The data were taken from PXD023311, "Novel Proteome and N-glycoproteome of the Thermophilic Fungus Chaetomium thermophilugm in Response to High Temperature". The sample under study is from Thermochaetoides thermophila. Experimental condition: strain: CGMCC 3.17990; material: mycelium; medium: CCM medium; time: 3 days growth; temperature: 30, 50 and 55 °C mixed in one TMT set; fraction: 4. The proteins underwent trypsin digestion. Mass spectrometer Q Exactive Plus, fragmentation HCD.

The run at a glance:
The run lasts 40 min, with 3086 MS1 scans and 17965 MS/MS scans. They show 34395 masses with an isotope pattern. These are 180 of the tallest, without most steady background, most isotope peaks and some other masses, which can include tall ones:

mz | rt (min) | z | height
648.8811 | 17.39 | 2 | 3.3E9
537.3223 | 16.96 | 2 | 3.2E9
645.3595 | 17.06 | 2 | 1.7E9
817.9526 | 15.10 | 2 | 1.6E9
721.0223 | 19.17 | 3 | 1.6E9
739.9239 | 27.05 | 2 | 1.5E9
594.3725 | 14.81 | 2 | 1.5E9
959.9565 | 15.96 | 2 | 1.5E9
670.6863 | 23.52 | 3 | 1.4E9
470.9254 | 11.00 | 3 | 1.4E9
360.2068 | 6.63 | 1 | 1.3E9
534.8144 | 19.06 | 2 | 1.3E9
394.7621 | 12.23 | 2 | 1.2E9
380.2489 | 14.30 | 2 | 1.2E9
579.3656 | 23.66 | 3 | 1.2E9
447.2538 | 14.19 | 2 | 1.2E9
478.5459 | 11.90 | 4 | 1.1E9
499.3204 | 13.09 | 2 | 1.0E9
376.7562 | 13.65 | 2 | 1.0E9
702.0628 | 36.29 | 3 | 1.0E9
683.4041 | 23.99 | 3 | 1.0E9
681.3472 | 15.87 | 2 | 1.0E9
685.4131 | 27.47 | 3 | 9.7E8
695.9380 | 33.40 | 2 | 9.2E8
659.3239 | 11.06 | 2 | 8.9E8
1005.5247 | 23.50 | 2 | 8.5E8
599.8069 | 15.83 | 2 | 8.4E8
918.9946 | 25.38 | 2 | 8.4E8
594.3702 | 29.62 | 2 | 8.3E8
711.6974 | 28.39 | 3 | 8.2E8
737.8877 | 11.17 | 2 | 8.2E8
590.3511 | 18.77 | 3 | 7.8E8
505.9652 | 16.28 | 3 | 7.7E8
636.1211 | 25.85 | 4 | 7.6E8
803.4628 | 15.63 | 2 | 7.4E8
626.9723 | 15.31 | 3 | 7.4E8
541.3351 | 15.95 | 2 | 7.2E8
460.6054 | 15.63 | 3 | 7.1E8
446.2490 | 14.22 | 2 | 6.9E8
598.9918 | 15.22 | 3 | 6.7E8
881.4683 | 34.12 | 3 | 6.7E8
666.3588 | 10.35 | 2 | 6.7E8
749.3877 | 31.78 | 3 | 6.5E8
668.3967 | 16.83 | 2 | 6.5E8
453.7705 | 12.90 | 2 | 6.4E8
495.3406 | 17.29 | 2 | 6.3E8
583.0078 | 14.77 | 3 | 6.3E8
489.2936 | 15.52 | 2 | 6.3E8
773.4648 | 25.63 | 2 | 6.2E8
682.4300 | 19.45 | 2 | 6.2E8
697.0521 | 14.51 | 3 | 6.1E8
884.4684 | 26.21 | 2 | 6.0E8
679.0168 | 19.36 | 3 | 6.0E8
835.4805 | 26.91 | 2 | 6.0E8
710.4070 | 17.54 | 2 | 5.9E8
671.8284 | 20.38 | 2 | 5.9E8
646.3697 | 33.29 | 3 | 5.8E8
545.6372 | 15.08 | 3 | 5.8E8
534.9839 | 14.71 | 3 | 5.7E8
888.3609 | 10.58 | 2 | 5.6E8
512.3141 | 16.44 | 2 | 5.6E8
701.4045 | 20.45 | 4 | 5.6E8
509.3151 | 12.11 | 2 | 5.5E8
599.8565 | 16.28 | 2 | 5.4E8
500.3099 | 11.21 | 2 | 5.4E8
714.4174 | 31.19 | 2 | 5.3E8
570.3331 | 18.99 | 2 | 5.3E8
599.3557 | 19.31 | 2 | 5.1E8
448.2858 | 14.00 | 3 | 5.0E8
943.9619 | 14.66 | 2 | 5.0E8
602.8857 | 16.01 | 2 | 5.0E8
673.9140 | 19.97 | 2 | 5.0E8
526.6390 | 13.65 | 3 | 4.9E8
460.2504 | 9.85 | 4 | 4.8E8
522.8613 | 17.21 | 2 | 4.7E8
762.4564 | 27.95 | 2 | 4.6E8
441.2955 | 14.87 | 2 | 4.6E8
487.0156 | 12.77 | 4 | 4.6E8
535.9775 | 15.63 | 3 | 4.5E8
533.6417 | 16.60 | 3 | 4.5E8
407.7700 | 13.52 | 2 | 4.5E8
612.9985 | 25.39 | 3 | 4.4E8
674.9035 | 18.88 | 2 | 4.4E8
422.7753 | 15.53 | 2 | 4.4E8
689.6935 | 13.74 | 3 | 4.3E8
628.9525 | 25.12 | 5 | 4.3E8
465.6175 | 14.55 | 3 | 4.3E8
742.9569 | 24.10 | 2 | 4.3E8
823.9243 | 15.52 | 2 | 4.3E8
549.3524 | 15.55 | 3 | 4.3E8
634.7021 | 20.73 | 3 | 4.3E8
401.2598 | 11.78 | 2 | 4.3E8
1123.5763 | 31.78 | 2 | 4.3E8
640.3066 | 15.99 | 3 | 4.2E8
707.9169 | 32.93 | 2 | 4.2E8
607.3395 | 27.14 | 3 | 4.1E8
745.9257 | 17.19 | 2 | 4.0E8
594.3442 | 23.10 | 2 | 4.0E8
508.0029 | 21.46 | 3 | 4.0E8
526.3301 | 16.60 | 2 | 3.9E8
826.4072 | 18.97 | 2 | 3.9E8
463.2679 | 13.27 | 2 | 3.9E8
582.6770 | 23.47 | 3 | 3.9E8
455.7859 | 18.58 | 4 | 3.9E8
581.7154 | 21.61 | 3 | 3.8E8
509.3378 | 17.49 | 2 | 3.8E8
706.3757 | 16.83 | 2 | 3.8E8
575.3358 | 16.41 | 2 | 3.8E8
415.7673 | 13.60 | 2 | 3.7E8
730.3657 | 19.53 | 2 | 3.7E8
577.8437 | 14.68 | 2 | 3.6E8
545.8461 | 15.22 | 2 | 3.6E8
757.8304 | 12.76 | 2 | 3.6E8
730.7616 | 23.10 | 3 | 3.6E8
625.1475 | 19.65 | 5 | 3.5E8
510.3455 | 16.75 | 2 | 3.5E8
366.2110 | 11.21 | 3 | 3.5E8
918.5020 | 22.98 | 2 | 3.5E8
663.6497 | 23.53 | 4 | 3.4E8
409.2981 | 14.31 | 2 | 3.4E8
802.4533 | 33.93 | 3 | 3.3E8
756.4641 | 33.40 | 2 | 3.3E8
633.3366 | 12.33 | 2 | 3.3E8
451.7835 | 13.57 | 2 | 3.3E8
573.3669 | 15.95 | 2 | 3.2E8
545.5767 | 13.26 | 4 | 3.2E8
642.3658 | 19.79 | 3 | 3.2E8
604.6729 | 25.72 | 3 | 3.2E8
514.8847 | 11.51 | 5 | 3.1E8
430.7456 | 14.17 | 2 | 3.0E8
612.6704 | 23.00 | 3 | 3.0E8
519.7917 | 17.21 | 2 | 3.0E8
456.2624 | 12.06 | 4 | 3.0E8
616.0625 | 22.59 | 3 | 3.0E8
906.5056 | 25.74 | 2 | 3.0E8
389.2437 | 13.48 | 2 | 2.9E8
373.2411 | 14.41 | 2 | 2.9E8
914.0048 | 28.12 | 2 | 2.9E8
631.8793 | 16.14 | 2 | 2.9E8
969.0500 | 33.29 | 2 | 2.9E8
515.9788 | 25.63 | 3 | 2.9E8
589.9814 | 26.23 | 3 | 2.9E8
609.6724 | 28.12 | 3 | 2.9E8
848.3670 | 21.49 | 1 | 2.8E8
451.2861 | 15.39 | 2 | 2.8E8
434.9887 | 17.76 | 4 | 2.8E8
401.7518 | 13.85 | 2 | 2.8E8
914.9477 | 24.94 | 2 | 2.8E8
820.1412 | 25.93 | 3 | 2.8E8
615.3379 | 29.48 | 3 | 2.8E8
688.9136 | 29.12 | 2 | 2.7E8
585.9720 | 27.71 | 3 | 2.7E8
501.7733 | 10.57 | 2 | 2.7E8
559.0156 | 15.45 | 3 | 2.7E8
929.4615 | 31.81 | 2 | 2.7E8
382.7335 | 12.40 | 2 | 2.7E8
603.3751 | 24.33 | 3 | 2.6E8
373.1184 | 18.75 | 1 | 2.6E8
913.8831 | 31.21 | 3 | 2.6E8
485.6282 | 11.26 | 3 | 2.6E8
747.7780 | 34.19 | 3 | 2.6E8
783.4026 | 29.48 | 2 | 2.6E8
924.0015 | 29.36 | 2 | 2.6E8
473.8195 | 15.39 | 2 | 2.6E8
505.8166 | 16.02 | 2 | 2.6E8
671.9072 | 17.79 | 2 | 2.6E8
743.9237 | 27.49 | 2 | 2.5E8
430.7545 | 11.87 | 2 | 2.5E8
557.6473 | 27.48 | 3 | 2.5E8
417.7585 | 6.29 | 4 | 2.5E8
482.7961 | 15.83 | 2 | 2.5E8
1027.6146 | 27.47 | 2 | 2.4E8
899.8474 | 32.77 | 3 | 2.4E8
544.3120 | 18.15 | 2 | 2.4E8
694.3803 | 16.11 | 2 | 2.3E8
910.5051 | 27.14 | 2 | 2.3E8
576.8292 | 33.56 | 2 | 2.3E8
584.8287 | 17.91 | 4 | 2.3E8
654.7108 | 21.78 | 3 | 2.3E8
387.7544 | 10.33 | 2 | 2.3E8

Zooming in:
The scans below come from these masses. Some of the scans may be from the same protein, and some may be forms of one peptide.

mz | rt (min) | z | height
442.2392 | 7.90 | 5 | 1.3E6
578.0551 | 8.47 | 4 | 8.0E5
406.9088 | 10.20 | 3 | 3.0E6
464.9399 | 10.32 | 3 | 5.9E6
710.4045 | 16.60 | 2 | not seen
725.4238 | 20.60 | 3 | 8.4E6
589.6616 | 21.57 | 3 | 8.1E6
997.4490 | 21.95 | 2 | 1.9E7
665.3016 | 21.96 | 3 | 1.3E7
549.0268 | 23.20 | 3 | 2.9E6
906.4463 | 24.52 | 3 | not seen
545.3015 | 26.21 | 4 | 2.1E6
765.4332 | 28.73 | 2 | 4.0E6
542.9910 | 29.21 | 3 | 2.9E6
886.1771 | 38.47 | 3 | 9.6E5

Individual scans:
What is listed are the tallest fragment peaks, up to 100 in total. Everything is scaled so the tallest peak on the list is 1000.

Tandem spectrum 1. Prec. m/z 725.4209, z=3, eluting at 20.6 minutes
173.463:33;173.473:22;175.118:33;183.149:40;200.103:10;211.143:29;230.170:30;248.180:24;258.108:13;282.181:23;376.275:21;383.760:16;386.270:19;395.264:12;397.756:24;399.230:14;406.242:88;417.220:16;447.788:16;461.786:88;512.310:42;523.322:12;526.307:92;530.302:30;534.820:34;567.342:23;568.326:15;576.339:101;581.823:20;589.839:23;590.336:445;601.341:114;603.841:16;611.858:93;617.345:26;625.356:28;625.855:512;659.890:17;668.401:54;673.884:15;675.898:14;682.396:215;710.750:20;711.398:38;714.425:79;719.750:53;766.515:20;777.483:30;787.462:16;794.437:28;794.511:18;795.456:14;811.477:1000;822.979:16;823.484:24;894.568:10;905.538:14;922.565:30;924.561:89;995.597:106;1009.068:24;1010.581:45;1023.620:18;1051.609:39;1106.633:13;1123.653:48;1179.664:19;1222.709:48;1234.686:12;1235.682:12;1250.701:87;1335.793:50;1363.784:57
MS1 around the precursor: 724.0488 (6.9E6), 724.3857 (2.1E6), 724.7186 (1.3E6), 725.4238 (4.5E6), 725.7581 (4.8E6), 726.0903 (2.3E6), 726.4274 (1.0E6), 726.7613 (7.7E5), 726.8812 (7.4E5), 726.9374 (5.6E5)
Labelled peaks: y7 at 811.477, b9++ at 625.855, b8++ at 590.336, b10++ at 682.396, y5 at 601.341, y9 at 995.597, b7++ at 526.307, y8 at 924.561, y7++ at 406.242, b6++ at 461.786, b9 at 1250.701, y6 at 714.425, b10 at 1363.784, precursor-NH3+++ at 719.750, a10 at 1335.793, a9 at 1222.709, y10 at 1123.653, int PI-CO at 183.149, b7 at 1051.609, y1 at 175.118, y4 at 530.302, b5-NH3 at 777.483, tag ion at 230.170, b6 at 922.565, int PI at 211.143, b9-NH3++ at 617.345, b13++ 13C at 823.484, b5++ at 397.756, b3-NH3 at 567.342, int AIP at 282.181, b8-NH3++ at 581.823, a5 at 766.515, b8 at 1179.664, b1 at 386.270, b5 at 794.511, y3 at 417.220, b13++ at 822.979, b12++ at 787.462, b10-NH3++ at 673.884, b6-NH3 at 905.538, int QE at 258.108, y10-NH3 at 1106.633, y11-NH3 at 1235.682, int AIPL at 395.264, int PLALQ at 523.322, y11-H2O at 1234.686, a6 at 894.568, int QA at 200.103
Peptide call: (tmt)-RPTPIQEQAIPLALQNR - 99%
Protein: ATP-dependent rRNA helicase rrp3-like protein (CTHT_0035960, G0S731, Chaetomium thermophilum)

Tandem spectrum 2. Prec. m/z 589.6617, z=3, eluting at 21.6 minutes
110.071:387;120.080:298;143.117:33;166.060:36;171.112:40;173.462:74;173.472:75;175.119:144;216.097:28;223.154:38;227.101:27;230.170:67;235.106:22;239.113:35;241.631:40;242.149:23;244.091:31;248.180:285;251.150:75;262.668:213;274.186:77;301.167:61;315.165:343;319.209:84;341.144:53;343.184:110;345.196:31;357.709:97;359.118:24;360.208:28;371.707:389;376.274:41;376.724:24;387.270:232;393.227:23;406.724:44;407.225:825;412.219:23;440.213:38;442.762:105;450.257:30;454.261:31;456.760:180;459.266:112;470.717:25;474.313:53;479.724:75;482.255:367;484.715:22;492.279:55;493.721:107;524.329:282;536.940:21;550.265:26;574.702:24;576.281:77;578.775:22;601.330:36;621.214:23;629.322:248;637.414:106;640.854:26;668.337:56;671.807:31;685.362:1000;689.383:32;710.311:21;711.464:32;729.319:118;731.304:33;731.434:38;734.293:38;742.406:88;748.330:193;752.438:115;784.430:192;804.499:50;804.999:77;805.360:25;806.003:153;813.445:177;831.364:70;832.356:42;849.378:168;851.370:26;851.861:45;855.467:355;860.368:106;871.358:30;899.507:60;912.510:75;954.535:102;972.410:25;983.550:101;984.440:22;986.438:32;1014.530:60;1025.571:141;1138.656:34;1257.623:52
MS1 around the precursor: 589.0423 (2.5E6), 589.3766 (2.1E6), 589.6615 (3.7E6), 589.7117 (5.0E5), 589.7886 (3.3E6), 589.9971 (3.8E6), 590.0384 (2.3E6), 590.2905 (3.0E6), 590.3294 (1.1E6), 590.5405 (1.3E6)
Labelled peaks: y6 at 685.362, b5++ at 407.225, b4++ at 371.707, imm(H) at 110.071, b2 at 482.255, y8 at 855.467, b3++ at 315.165, imm(F) at 120.080, b3 at 629.322, y7 at 784.430, b6++ at 456.760, b5 at 813.445, y1 at 175.119, y10 at 1025.571, y4 at 459.266, y6++ at 343.184, y9 at 954.535, b7 at 983.550, b4 at 742.406, b6 at 912.510, tag ion at 230.170, y6-NH3 at 668.337, b7++ at 492.279, int PEN at 341.144, int AV at 171.112, b2++ at 241.631, int VPEN at 440.213, a3 at 601.330, y11 at 1138.656, int AV-CO at 143.117, b1 at 345.196, int EN at 244.091, a2 at 454.261, int EN-CO at 216.097, int PE at 227.101, int AVA at 242.149
Peptide call: (tmt)-DHFLAVAVPENVAR - 99%
Protein: Uncharacterized protein (CTHT_0040020, G0S8R0, Chaetomium thermophilum)

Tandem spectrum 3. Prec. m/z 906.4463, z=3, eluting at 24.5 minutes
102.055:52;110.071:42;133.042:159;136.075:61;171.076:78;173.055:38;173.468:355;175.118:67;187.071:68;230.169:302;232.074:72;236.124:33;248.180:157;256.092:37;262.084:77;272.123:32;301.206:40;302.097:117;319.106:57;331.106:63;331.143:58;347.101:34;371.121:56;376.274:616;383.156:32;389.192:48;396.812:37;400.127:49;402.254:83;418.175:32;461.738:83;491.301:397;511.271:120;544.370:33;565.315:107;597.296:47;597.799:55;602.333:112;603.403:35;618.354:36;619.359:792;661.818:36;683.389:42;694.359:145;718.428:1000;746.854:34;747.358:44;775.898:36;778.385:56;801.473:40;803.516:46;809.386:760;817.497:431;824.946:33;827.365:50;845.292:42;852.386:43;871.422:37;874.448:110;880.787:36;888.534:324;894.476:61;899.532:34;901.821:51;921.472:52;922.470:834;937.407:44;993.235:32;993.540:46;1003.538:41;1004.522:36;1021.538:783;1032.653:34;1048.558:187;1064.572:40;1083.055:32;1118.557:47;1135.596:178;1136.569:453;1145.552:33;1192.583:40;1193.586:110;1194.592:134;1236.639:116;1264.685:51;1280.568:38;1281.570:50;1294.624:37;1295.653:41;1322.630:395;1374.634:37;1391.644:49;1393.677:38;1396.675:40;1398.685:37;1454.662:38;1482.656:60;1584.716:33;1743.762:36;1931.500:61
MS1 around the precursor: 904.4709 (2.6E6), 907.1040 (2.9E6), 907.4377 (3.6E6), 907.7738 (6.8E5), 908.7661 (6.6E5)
Labelled peaks: y4 at 718.428, b6 at 922.470, y3 at 619.359, b7 at 1021.538, b5 at 809.386, y1 at 376.274, y5 at 817.497, y2 at 491.301, y6 at 888.534, tag ion at 230.169, y7 at 1048.558, imm(C(cam)) at 133.042, b4 at 694.359, y9 at 1236.639, y3-NH3 at 602.333, b3 at 565.315, b2 at 402.254, int C(cam)T at 262.084, int C(cam)A at 232.074, int GE at 187.071, imm(Y) at 136.075, a6 at 894.476, int C(cam)AV at 331.143, int SC(cam)A at 319.106, imm(E) at 102.055, b8-NH3 at 1118.557, a7 at 993.540, b1 at 301.206, y10 at 1396.675, int GEC(cam) at 347.101, int SC(cam)AV at 418.175
Peptide call: (tmt)-ATYEDLVNGEC(cam)TSC(cam)AVVQDK(tmt) - 99%
Protein: DUF1996 domain-containing protein (CTHT_0065220, G0SG66, Chaetomium thermophilum)

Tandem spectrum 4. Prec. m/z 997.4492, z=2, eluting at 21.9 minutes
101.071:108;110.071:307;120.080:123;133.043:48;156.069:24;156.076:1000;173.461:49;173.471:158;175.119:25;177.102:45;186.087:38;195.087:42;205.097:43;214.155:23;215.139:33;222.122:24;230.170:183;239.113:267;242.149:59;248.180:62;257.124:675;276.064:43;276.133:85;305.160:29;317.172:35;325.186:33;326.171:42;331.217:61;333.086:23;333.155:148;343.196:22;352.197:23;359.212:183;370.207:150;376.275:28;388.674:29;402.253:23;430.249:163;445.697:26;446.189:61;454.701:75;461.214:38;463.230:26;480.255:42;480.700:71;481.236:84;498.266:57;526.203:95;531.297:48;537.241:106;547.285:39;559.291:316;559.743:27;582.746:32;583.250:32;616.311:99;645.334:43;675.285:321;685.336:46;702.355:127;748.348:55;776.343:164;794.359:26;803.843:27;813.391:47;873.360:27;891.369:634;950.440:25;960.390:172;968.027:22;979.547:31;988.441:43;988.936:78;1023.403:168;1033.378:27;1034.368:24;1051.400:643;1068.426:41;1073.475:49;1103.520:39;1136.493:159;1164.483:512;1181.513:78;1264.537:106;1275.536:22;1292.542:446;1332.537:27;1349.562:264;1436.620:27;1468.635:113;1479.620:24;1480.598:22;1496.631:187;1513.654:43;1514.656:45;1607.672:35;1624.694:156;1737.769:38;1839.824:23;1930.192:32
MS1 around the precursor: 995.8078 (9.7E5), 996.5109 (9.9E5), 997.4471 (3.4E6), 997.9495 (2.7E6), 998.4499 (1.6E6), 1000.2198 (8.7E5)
Labelled peaks: y1 at 156.076, y2 at 257.124, b7 at 1051.400, b6 at 891.369, b8 at 1164.483, b9 at 1292.542, b3 at 559.291, imm(H) at 110.071, y2-H2O at 239.113, b10 at 1349.562, b11 at 1496.631, b1 at 359.212, tag ion at 230.170, a7 at 1023.403, b5 at 776.343, b2 at 430.249, a8 at 1136.493, b12 at 1624.694, y3 at 370.207, int QGF at 333.155, y6 at 702.355, imm(F) at 120.080, a11 at 1468.635, imm(Q) at 101.071, b4 at 616.311, int FQ at 276.133, y4-NH3 at 481.236, precursor-NH3++ at 988.936, a1 at 331.217, int LQ at 242.149, y4 at 498.266, a5 at 748.348, imm(C(cam)) at 133.043, a3 at 531.297, y7-NH3 at 813.391, int GF-CO at 177.102, int GF at 205.097, precursor-H2O++ at 988.441, int C(cam)D at 276.064, y5 at 645.334, y4-H2O at 480.255, y9 at 1103.520, int QG at 186.087, b13 at 1737.769, int QGFQ at 461.214, b12-NH3 at 1607.672, int IT at 215.139, int QIT-H2O at 325.186, b6-H2O at 873.360, b10-NH3 at 1332.537, y3-H2O at 352.197, int LQ-CO at 214.155, a2 at 402.253, int GC(cam)D at 333.086, int QIT at 343.196
Peptide call: (tmt)-EAEGC(cam)DC(cam)LQGFQITH - 99%
Protein: Tubulin beta chain (CTHT_0041050, G0SA54, Chaetomium thermophilum)

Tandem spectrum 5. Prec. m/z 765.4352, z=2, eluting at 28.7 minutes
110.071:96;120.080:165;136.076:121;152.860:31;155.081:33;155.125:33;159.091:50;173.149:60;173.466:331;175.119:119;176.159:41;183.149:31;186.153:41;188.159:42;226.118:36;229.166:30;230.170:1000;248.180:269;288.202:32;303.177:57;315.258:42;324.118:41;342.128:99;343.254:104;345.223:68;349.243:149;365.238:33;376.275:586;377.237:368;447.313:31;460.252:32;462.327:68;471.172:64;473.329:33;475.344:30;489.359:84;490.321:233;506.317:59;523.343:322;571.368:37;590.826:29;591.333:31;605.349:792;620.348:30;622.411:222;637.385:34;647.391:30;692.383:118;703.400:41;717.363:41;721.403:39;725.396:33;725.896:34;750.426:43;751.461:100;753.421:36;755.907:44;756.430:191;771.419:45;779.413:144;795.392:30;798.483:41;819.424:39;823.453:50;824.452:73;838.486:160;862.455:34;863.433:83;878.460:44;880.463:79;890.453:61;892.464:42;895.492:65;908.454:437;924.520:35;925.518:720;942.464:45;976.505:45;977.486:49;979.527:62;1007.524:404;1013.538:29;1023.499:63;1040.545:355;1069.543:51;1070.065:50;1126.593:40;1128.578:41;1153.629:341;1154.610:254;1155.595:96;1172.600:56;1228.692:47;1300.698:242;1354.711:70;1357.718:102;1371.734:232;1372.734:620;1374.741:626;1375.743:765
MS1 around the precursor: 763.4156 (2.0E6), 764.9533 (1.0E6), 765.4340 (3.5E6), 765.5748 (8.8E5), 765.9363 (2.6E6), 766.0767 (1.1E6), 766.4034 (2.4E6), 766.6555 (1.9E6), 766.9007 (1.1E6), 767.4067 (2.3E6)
Labelled peaks: tag ion at 230.170, b3 at 605.349, y6 at 925.518, y1 at 376.275, b6 at 908.454, b7 at 1007.524, b1 at 377.237, y7 at 1040.545, y8 at 1153.629, y2 at 523.343, b2 at 490.321, y3 at 622.411, precursor-H2O++ at 756.430, imm(F) at 120.080, y5 at 838.486, a1 at 349.243, b5 at 779.413, b4 at 692.383, y4 at 751.461, a6 at 880.463, a2 at 462.327, a7 at 979.527, y2-NH3 at 506.317
Peptide call: (tmt)-FLDSSEVFK(tmt) - 99%
Protein: Uncharacterized protein (CTHT_0009480, G0S0C0, Chaetomium thermophilum)

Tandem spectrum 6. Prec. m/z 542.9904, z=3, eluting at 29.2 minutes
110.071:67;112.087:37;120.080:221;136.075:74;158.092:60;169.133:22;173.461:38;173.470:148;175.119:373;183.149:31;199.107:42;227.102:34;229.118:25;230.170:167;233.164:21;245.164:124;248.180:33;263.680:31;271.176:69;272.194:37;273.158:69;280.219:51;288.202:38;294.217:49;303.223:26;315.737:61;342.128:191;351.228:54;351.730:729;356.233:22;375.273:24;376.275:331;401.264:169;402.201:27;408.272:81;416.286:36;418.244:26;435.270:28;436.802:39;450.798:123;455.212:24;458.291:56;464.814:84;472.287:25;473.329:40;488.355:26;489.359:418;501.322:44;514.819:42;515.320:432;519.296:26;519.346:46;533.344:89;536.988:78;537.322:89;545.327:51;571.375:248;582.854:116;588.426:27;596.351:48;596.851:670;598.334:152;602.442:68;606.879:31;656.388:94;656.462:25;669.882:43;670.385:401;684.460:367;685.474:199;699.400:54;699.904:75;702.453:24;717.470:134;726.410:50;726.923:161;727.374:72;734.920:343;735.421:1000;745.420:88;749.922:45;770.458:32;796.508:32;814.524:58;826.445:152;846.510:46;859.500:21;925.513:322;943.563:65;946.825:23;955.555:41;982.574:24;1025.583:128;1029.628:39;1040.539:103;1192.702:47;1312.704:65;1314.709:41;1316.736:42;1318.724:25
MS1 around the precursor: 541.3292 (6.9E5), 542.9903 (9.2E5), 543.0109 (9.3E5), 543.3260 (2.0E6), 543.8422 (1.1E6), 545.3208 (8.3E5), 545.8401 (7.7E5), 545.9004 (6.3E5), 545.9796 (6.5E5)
Labelled peaks: b2++ at 351.730, b6++ at 596.851, b5++ at 515.320, b7++ at 670.385, y1 at 175.119, y7 at 925.513, imm(F) at 120.080, b3++ at 401.264, tag ion at 230.170, b8++ at 726.923, y4 at 598.334, y6 at 826.445, b4++ at 450.798, y8 at 1040.539, precursor-H2O+++ 13C at 537.322, precursor-H2O+++ at 536.988, imm(Y) at 136.075, y5 at 727.374, y2-NH3 at 271.176, y1-NH3 at 158.092, b1++ at 294.217, b6 at 1192.702, b5 at 1029.628, y2 at 288.202, imm(R-NH3) at 112.087, y3 at 435.270, y3-NH3 at 418.244, int VE at 229.118, b2 at 702.453
Peptide call: (tmt)-K(tmt)DVVEYFLR - 99%
Protein: Ankyrin-repeat containing protein (CTHT_0027760, G0S782, Chaetomium thermophilum)

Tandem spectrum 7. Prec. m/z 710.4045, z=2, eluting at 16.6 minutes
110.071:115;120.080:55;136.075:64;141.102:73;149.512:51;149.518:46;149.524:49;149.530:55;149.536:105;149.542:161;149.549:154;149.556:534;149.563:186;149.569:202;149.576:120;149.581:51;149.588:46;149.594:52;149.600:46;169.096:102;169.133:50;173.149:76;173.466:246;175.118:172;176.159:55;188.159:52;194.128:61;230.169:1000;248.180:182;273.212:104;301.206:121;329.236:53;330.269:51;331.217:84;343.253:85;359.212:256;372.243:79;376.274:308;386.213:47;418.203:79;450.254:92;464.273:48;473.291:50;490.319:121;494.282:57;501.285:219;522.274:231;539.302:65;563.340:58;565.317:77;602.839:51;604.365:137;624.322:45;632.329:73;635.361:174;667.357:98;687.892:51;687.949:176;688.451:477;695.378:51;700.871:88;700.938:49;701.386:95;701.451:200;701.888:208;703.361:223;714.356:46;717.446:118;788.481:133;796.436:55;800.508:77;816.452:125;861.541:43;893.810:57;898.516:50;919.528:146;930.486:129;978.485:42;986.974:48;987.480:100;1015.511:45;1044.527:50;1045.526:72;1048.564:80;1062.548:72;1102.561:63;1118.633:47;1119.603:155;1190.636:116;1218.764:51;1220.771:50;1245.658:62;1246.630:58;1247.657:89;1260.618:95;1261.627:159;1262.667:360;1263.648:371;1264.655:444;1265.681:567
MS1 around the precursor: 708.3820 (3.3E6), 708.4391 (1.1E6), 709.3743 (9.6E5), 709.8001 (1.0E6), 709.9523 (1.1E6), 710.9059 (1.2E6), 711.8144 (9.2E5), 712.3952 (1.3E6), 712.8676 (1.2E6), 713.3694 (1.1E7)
Labelled peaks: tag ion at 230.169, y1 at 376.274, b5 at 703.361, b3 at 501.285, precursor-NH3++ at 701.888, y8 at 1119.603, y6 at 919.528, y3 at 604.365, y5 at 788.481, b7 at 930.486, b6 at 816.452, b1 at 301.206, y2 at 490.319, y4 at 717.446, a1 at 273.212, precursor-H2O++ at 701.386, y7 at 1048.564, b2 at 372.243, b4 at 632.329, y8-NH3 at 1102.561, a3 at 473.291, b8 at 1044.527
Peptide call: (tmt)-AAEMALNNK(tmt) - 99%
Protein: Ribonuclease III-like protein (CTHT_0005990, G0RYA4, Chaetomium thermophilum)

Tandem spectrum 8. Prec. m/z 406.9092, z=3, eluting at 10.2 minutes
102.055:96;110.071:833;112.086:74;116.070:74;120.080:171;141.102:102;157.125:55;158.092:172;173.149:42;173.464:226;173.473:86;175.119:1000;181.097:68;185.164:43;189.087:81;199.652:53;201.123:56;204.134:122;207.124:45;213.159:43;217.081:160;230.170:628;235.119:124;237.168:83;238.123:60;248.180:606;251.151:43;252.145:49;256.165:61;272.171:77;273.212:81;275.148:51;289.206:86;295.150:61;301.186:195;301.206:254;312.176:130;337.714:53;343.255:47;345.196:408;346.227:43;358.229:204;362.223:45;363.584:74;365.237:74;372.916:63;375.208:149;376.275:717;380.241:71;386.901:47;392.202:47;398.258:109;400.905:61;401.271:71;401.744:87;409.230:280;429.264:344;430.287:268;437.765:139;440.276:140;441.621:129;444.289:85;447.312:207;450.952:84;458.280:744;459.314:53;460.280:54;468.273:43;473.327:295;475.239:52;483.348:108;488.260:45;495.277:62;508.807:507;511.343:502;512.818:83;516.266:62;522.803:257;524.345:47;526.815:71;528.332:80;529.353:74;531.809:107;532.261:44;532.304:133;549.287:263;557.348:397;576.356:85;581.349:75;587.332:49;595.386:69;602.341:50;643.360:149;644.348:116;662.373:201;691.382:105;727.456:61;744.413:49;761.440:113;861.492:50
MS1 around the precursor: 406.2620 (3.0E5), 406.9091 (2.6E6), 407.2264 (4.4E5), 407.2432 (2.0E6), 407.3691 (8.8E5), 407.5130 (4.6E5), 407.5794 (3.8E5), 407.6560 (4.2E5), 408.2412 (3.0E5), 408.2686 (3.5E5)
Labelled peaks: -
Peptide call: unknown

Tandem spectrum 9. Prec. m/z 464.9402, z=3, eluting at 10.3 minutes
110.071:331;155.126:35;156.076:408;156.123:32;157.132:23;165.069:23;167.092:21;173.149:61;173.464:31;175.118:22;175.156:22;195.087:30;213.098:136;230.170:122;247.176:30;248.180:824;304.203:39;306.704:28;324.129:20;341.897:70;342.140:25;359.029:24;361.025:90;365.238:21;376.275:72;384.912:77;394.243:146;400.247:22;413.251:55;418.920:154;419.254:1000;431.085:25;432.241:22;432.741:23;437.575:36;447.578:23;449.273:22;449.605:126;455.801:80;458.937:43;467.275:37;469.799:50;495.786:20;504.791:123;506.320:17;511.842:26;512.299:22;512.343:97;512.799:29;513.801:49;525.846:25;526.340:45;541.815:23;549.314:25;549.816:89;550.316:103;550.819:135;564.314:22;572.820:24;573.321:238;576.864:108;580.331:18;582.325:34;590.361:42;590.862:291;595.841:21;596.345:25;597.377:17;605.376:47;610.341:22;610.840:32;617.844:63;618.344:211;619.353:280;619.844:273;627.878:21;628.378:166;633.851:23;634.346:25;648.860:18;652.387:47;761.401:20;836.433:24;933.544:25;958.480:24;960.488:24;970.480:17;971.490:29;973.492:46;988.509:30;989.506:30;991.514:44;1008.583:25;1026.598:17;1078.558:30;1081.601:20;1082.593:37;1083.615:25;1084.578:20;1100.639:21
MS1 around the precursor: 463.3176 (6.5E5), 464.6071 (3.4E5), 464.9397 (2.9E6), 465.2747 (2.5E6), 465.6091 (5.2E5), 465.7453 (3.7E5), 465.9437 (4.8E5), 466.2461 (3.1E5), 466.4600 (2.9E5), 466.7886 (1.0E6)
Labelled peaks: -
Peptide call: not identified

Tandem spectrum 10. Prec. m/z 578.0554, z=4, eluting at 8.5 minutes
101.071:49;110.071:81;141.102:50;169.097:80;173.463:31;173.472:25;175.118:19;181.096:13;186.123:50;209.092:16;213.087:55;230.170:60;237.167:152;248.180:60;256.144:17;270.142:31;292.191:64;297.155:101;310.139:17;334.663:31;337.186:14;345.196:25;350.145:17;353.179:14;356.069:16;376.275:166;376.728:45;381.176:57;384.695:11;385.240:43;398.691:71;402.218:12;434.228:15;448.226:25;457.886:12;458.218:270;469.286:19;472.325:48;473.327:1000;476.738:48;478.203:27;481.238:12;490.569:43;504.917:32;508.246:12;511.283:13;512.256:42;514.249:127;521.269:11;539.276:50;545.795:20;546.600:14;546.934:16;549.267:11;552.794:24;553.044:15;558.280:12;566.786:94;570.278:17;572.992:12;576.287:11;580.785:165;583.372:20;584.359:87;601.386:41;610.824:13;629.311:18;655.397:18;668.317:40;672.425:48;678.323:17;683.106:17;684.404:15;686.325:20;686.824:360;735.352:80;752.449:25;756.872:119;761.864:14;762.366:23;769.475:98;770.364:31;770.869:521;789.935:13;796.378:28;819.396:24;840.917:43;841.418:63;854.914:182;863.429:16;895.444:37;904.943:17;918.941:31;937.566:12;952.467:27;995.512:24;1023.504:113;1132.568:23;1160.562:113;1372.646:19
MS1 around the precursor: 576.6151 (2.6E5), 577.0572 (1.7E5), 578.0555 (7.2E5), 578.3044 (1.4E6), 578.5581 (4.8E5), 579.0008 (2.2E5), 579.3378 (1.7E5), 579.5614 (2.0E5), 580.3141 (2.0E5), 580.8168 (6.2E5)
Labelled peaks: y2 at 473.327, b13++ at 770.869, b11++ at 686.824, b11+++ at 458.218, b15++ at 854.914, y1 at 376.275, b9++ at 580.785, y2++ at 237.167, b13+++ at 514.249, b9 at 1160.562, b8 at 1023.504, int PAQ at 297.155, y5 at 769.475, y3-NH3 at 584.359, imm(H) at 110.071, b12++ at 735.352, int PA at 169.097, b5++ at 398.691, tag ion at 230.170, int PDPA at 381.176, int PD at 213.087, b3 at 539.276, int PA-CO at 141.102, imm(Q) at 101.071, y4 at 672.425, b7++ at 476.738, y5-NH3++ at 376.728, b12+++ at 490.569, y5++ at 385.240, b8++ at 512.256, y3 at 601.386, b4 at 668.317, b6 at 895.444, b16++ at 918.941, b4++ at 334.663, b3++ at 270.142, b5 at 796.378, b7 at 952.467, b6++ at 448.226, b1 at 345.196, y5-NH3 at 752.449, b14++ at 819.396, a8 at 995.512, a9 at 1132.568, b13-H2O++ 13C at 762.366, y3-H2O at 583.372, b11 at 1372.646, y7++ at 469.286, y4-NH3 at 655.397, b10++ at 629.311, int HPD at 350.145, int PDP at 310.139, b15+++ at 570.278, b14+++ 13C at 546.934, b14+++ at 546.600, b13-H2O++ at 761.864, int PAPA at 337.186, a3 at 511.283, b2 at 402.218, y7 at 937.566, int PDPAPA at 549.267, b3-H2O at 521.269
Peptide call: (tmt)-DGHEQVGAHPDPAPAQPK(tmt) - 99%
Protein: Uncharacterized protein (CTHT_0010270, G0S0J8, Chaetomium thermophilum)

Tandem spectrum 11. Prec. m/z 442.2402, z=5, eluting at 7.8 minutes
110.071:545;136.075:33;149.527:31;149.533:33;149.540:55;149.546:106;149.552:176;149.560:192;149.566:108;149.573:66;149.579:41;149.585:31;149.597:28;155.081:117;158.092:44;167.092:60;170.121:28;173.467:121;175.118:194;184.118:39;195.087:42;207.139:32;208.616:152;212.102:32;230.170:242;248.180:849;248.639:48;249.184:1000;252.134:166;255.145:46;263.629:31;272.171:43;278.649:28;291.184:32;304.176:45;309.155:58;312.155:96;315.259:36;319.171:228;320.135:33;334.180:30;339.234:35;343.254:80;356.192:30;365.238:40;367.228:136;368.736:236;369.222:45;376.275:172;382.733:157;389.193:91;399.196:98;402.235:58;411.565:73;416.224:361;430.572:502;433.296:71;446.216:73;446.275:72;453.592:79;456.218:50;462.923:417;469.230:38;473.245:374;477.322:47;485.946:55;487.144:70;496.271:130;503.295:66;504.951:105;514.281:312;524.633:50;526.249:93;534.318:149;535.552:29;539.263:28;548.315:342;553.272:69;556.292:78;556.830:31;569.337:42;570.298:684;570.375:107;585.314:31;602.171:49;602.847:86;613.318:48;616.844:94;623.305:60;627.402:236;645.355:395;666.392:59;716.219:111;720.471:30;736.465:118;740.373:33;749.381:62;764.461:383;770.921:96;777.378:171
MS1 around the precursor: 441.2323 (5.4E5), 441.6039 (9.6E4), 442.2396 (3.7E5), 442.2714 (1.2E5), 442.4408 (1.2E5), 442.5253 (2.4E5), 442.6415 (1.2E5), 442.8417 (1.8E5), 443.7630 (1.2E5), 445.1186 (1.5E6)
Labelled peaks: y6 at 570.298, imm(H) at 110.071, b10+++ at 430.572, b11+++ at 462.923, b10++ at 645.355, b5 at 764.461, y5 at 473.245, y4 at 416.224, b8++ at 548.315, b13+++ at 514.281, tag ion at 230.170, b4 at 627.402, y3 at 319.171, y1 at 175.118, int GPP at 252.134, b5++ at 382.733, y4++ at 208.616, a5 at 736.465, int GP at 155.081, b3 at 570.375, y4-NH3 at 399.196, b13++ at 770.921, b9++ at 616.844, int PPHHG at 526.249, int GHPP at 389.193, b1 at 343.254, b9+++ at 411.565, y6-NH3 at 553.272, int PPHHGP at 623.305, int GH-CO at 167.092, int GPPG at 309.155, y5-NH3 at 456.218, y1-NH3 at 158.092, int GH at 195.087, int HPPH at 469.230, a1 at 315.259, int GPG at 212.102, y7++ at 334.180
Peptide call: (tmt)-LVQGHPPHHGPPGPPGPGSR - 99%
Protein: LIM zinc-binding domain-containing protein (CTHT_0052480, G0SDP2, Chaetomium thermophilum)

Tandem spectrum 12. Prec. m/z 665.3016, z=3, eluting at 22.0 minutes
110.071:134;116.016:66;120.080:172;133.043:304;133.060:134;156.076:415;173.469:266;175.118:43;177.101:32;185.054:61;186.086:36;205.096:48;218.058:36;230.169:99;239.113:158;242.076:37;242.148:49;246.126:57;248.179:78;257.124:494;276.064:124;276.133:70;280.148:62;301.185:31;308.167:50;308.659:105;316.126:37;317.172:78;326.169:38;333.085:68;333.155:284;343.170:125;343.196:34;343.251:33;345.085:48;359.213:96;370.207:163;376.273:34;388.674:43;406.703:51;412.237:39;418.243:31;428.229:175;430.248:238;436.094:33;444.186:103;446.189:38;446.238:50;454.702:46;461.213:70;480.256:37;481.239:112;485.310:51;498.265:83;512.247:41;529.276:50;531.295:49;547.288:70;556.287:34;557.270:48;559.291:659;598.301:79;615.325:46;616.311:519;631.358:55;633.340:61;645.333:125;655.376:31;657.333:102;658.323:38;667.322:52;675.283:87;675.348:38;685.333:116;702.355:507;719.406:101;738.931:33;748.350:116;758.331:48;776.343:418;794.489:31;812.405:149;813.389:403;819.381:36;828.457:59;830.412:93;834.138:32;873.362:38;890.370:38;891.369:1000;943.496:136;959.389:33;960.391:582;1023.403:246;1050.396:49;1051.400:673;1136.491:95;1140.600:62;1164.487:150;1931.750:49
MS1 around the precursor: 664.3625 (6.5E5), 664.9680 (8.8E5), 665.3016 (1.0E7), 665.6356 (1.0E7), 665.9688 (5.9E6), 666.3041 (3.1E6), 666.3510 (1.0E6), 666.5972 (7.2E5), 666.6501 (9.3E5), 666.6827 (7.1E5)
Same neutral mass as scan 4, at another charge and at about the same time. The peaks in common include that scan's b7, b8, y1, y2, y3, y4, y5 and y6.
Labelled peaks: b6 at 891.369, b7 at 1051.400, b3 at 559.291, b4 at 616.311, y6 at 702.355, y2 at 257.124, b5 at 776.343, y1 at 156.076, y7-NH3 at 813.389, imm(C(cam)) at 133.043, int QGF at 333.155, a7 at 1023.403, b2 at 430.248, imm(F) at 120.080, y3 at 370.207, y2-H2O at 239.113, b8 at 1164.487, y7-H2O at 812.405, y8 at 943.496, imm(H) at 110.071, y5 at 645.333, y6-NH3++ at 343.170, int C(cam)D at 276.064, y6-NH3 at 685.333, a5 at 748.350, y4-NH3 at 481.239, tag ion at 230.169, b1 at 359.213, a8 at 1136.491, y7 at 830.412, y4 at 498.265, b4-H2O at 598.301, int FQ at 276.133, int QGFQ at 461.213, int GC(cam)D at 333.085, y7-H2O++ at 406.703, int LQGF at 446.238, int LQ at 242.148, a3 at 531.295, b5-H2O at 758.331, int GF at 205.096, b2-H2O at 412.237, b6-H2O at 873.362, y4-H2O at 480.256, int GC(cam) at 218.058, int QG at 186.086, int QIT at 343.196, int C(cam)DC(cam) at 436.094, int GF-CO at 177.101
Peptide call: (tmt)-EAEGC(cam)DC(cam)LQGFQITH - 99%
Protein: Tubulin beta chain (CTHT_0041050, G0SA54, Chaetomium thermophilum)

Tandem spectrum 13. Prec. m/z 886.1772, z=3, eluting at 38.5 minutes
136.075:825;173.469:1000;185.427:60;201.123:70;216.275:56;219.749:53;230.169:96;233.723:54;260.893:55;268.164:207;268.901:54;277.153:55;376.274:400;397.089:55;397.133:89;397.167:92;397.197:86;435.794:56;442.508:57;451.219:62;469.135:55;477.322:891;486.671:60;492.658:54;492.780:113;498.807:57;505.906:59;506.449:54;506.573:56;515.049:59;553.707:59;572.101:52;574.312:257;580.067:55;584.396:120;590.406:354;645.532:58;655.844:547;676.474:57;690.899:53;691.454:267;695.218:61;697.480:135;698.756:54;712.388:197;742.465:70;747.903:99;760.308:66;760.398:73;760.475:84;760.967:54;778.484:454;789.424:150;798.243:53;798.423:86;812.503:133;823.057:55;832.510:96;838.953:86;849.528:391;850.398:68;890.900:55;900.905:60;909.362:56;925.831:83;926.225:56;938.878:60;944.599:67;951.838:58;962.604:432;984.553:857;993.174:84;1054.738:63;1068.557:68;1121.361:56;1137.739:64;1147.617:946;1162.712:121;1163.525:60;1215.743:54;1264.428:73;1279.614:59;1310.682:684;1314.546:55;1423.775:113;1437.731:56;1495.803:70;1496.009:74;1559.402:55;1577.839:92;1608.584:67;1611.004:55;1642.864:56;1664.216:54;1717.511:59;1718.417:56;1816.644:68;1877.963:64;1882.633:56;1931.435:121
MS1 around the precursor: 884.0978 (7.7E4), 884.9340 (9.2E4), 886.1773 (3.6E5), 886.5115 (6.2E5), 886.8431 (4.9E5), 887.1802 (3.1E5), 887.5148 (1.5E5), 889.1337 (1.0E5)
Labelled peaks: b8 at 1147.617, y2 at 477.322, b7 at 984.553, imm(Y) at 136.075, b9 at 1310.682, y5 at 778.484, y7 at 962.604, y1 at 376.274, y6 at 849.528, y3 at 590.406, y4 at 691.454, b4 at 697.480, b5 at 812.503, y9 at 1162.712, b3 at 584.396, b10 at 1423.775, tag ion at 230.169, b12-H2O at 1577.839, y5-H2O at 760.475, int TV at 201.123, y7-H2O at 944.599, int YL at 277.153, y10-H2O at 1215.743
Peptide call: (tmt)-QLILDGDYYLATVLASTLTK(tmt) - 99%
Protein: Coatomer subunit beta (CTHT_0034860, G0S6G7, Chaetomium thermophilum)

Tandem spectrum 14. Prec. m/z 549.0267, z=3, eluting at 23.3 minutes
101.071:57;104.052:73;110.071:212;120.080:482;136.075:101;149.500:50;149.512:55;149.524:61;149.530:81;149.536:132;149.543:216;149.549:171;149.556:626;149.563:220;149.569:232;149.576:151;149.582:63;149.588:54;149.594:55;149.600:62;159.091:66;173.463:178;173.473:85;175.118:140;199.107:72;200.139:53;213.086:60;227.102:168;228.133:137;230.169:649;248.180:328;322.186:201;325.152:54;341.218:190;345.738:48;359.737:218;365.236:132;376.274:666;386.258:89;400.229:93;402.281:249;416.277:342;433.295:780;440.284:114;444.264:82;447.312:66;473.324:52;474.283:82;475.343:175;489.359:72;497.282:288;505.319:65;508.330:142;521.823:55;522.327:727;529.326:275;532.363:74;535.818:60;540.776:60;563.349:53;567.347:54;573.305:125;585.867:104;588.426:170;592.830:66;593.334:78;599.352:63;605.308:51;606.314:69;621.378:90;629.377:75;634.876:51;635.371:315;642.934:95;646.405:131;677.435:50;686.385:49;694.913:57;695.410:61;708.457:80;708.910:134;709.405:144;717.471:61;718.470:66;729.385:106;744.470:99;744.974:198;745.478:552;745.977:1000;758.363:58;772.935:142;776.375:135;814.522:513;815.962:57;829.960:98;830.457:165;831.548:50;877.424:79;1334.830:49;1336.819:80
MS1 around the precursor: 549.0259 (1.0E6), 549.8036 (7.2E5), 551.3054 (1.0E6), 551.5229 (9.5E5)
Labelled peaks: y1 at 376.274, tag ion at 230.169, y5 at 814.522, b3++ at 416.277, b5++ at 529.326, b2++ at 359.737, y2 at 475.343, y3 at 588.426, b6++ at 585.867, y7++ at 642.934, imm(M) at 104.052, b2 at 718.470, y4 at 717.471, b3 at 831.548
Peptide call: (tmt)-MK(tmt)IPEIVK(tmt) - 99%
Protein: DUF1996 domain-containing protein (CTHT_0065220, G0SG66, Chaetomium thermophilum)
Apparently also in the isolation window: (tmt)-VDELK(tmt)PEFQNVGK(tmt) [z=4] - y2 at 433.295, b2 at 444.264, y3 at 532.363, b3 at 573.305, y4 at 646.405, b4 at 686.385

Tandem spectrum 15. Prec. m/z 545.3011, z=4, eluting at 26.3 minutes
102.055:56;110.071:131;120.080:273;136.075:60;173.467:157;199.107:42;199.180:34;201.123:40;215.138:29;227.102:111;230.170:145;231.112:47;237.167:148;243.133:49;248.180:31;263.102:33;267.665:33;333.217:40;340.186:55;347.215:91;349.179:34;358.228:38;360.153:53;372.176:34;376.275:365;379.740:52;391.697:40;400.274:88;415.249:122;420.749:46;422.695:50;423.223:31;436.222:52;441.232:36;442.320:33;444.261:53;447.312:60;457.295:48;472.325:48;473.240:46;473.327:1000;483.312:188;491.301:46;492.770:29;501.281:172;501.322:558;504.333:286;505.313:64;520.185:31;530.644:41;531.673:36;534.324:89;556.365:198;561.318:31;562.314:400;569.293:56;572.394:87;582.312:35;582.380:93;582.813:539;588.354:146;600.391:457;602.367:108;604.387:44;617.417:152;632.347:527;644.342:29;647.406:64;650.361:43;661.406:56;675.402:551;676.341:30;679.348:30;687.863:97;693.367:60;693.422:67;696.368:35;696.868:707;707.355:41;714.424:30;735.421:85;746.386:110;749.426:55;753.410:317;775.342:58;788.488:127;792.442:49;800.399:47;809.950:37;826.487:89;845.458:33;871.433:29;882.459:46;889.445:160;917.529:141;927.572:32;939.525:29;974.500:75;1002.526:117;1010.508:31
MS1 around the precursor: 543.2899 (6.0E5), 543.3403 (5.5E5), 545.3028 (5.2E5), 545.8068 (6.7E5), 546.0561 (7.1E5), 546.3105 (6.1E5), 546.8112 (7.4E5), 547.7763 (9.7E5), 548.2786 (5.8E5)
Labelled peaks: y2 at 473.327, b3 at 501.322, b4 at 600.391, y1 at 376.275, imm(F) at 120.080, b3-H2O at 483.312, y2++ at 237.167, y3 at 588.354, tag ion at 230.170, b4-H2O at 582.380, b6 at 826.487, b2 at 400.274, a4 at 572.394, y4 at 735.421, int PELTQ at 569.293, imm(E) at 102.055, int PEL at 340.186, int FDP at 360.153, y5 at 882.459, int PELT at 441.232, y6 at 1010.508
Peptide call: (tmt)-AVTVPELTQQM(ox)FDPK(tmt) - 99%
Protein: Tubulin beta chain (CTHT_0041050, G0SA54, Chaetomium thermophilum)
Apparently also in the isolation window: (tmt)-QGFLLEVYNERPEK(tmt) [z=4] - b2 at 415.249, y2 at 505.313, b3 at 562.314, y3 at 602.367, b4 at 675.402, b5 at 788.488, b6 at 917.529

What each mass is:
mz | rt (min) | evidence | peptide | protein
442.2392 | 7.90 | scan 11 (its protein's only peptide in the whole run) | (tmt)-LVQGHPPHHGPPGPPGPGSR | LIM zinc-binding domain-containing protein (G0SDP2) (rests on one peptide)
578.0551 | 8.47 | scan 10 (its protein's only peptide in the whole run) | (tmt)-DGHEQVGAHPDPAPAQPK(tmt) | Uncharacterized protein (G0S0J8) (rests on one peptide)
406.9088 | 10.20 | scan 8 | unknown | -
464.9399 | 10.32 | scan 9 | unknown | -
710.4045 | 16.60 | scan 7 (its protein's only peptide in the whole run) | (tmt)-AAEMALNNK(tmt) | Ribonuclease III-like protein (G0RYA4) (rests on one peptide)
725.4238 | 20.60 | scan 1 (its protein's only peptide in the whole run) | (tmt)-RPTPIQEQAIPLALQNR | ATP-dependent rRNA helicase rrp3-like protein (G0S731) (rests on one peptide)
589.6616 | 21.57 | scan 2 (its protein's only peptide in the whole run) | (tmt)-DHFLAVAVPENVAR | Uncharacterized protein (G0S8R0) (rests on one peptide)
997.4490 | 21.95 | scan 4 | (tmt)-EAEGC(cam)DC(cam)LQGFQITH | Tubulin beta chain (G0SA54)
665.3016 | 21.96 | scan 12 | (tmt)-EAEGC(cam)DC(cam)LQGFQITH | Tubulin beta chain (G0SA54)
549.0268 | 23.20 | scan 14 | (tmt)-MK(tmt)IPEIVK(tmt) | DUF1996 domain-containing protein (G0SG66)
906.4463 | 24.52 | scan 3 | (tmt)-ATYEDLVNGEC(cam)TSC(cam)AVVQDK(tmt) | DUF1996 domain-containing protein (G0SG66)
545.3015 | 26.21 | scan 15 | (tmt)-AVTVPELTQQM(ox)FDPK(tmt) | Tubulin beta chain (G0SA54)
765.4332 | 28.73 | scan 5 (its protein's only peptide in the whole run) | (tmt)-FLDSSEVFK(tmt) | Uncharacterized protein (G0S0C0) (rests on one peptide)
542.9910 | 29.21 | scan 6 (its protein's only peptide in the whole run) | (tmt)-K(tmt)DVVEYFLR | Ankyrin-repeat containing protein (G0S782) (rests on one peptide)
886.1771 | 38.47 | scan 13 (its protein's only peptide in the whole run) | (tmt)-QLILDGDYYLATVLASTLTK(tmt) | Coatomer subunit beta (G0S6G7) (rests on one peptide)

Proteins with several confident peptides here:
- Scans 3 and 14: 2 peptides of DUF1996 domain-containing protein (CTHT_0065220, G0SG66, Chaetomium thermophilum). These scans cover residues 59-78 and 329-336 of its 705 residues.
- Scans 4, 12 and 15: 2 peptides of Tubulin beta chain (CTHT_0041050, G0SA54, Chaetomium thermophilum). These scans cover residues 123-137 and 283-297 of its 447 residues.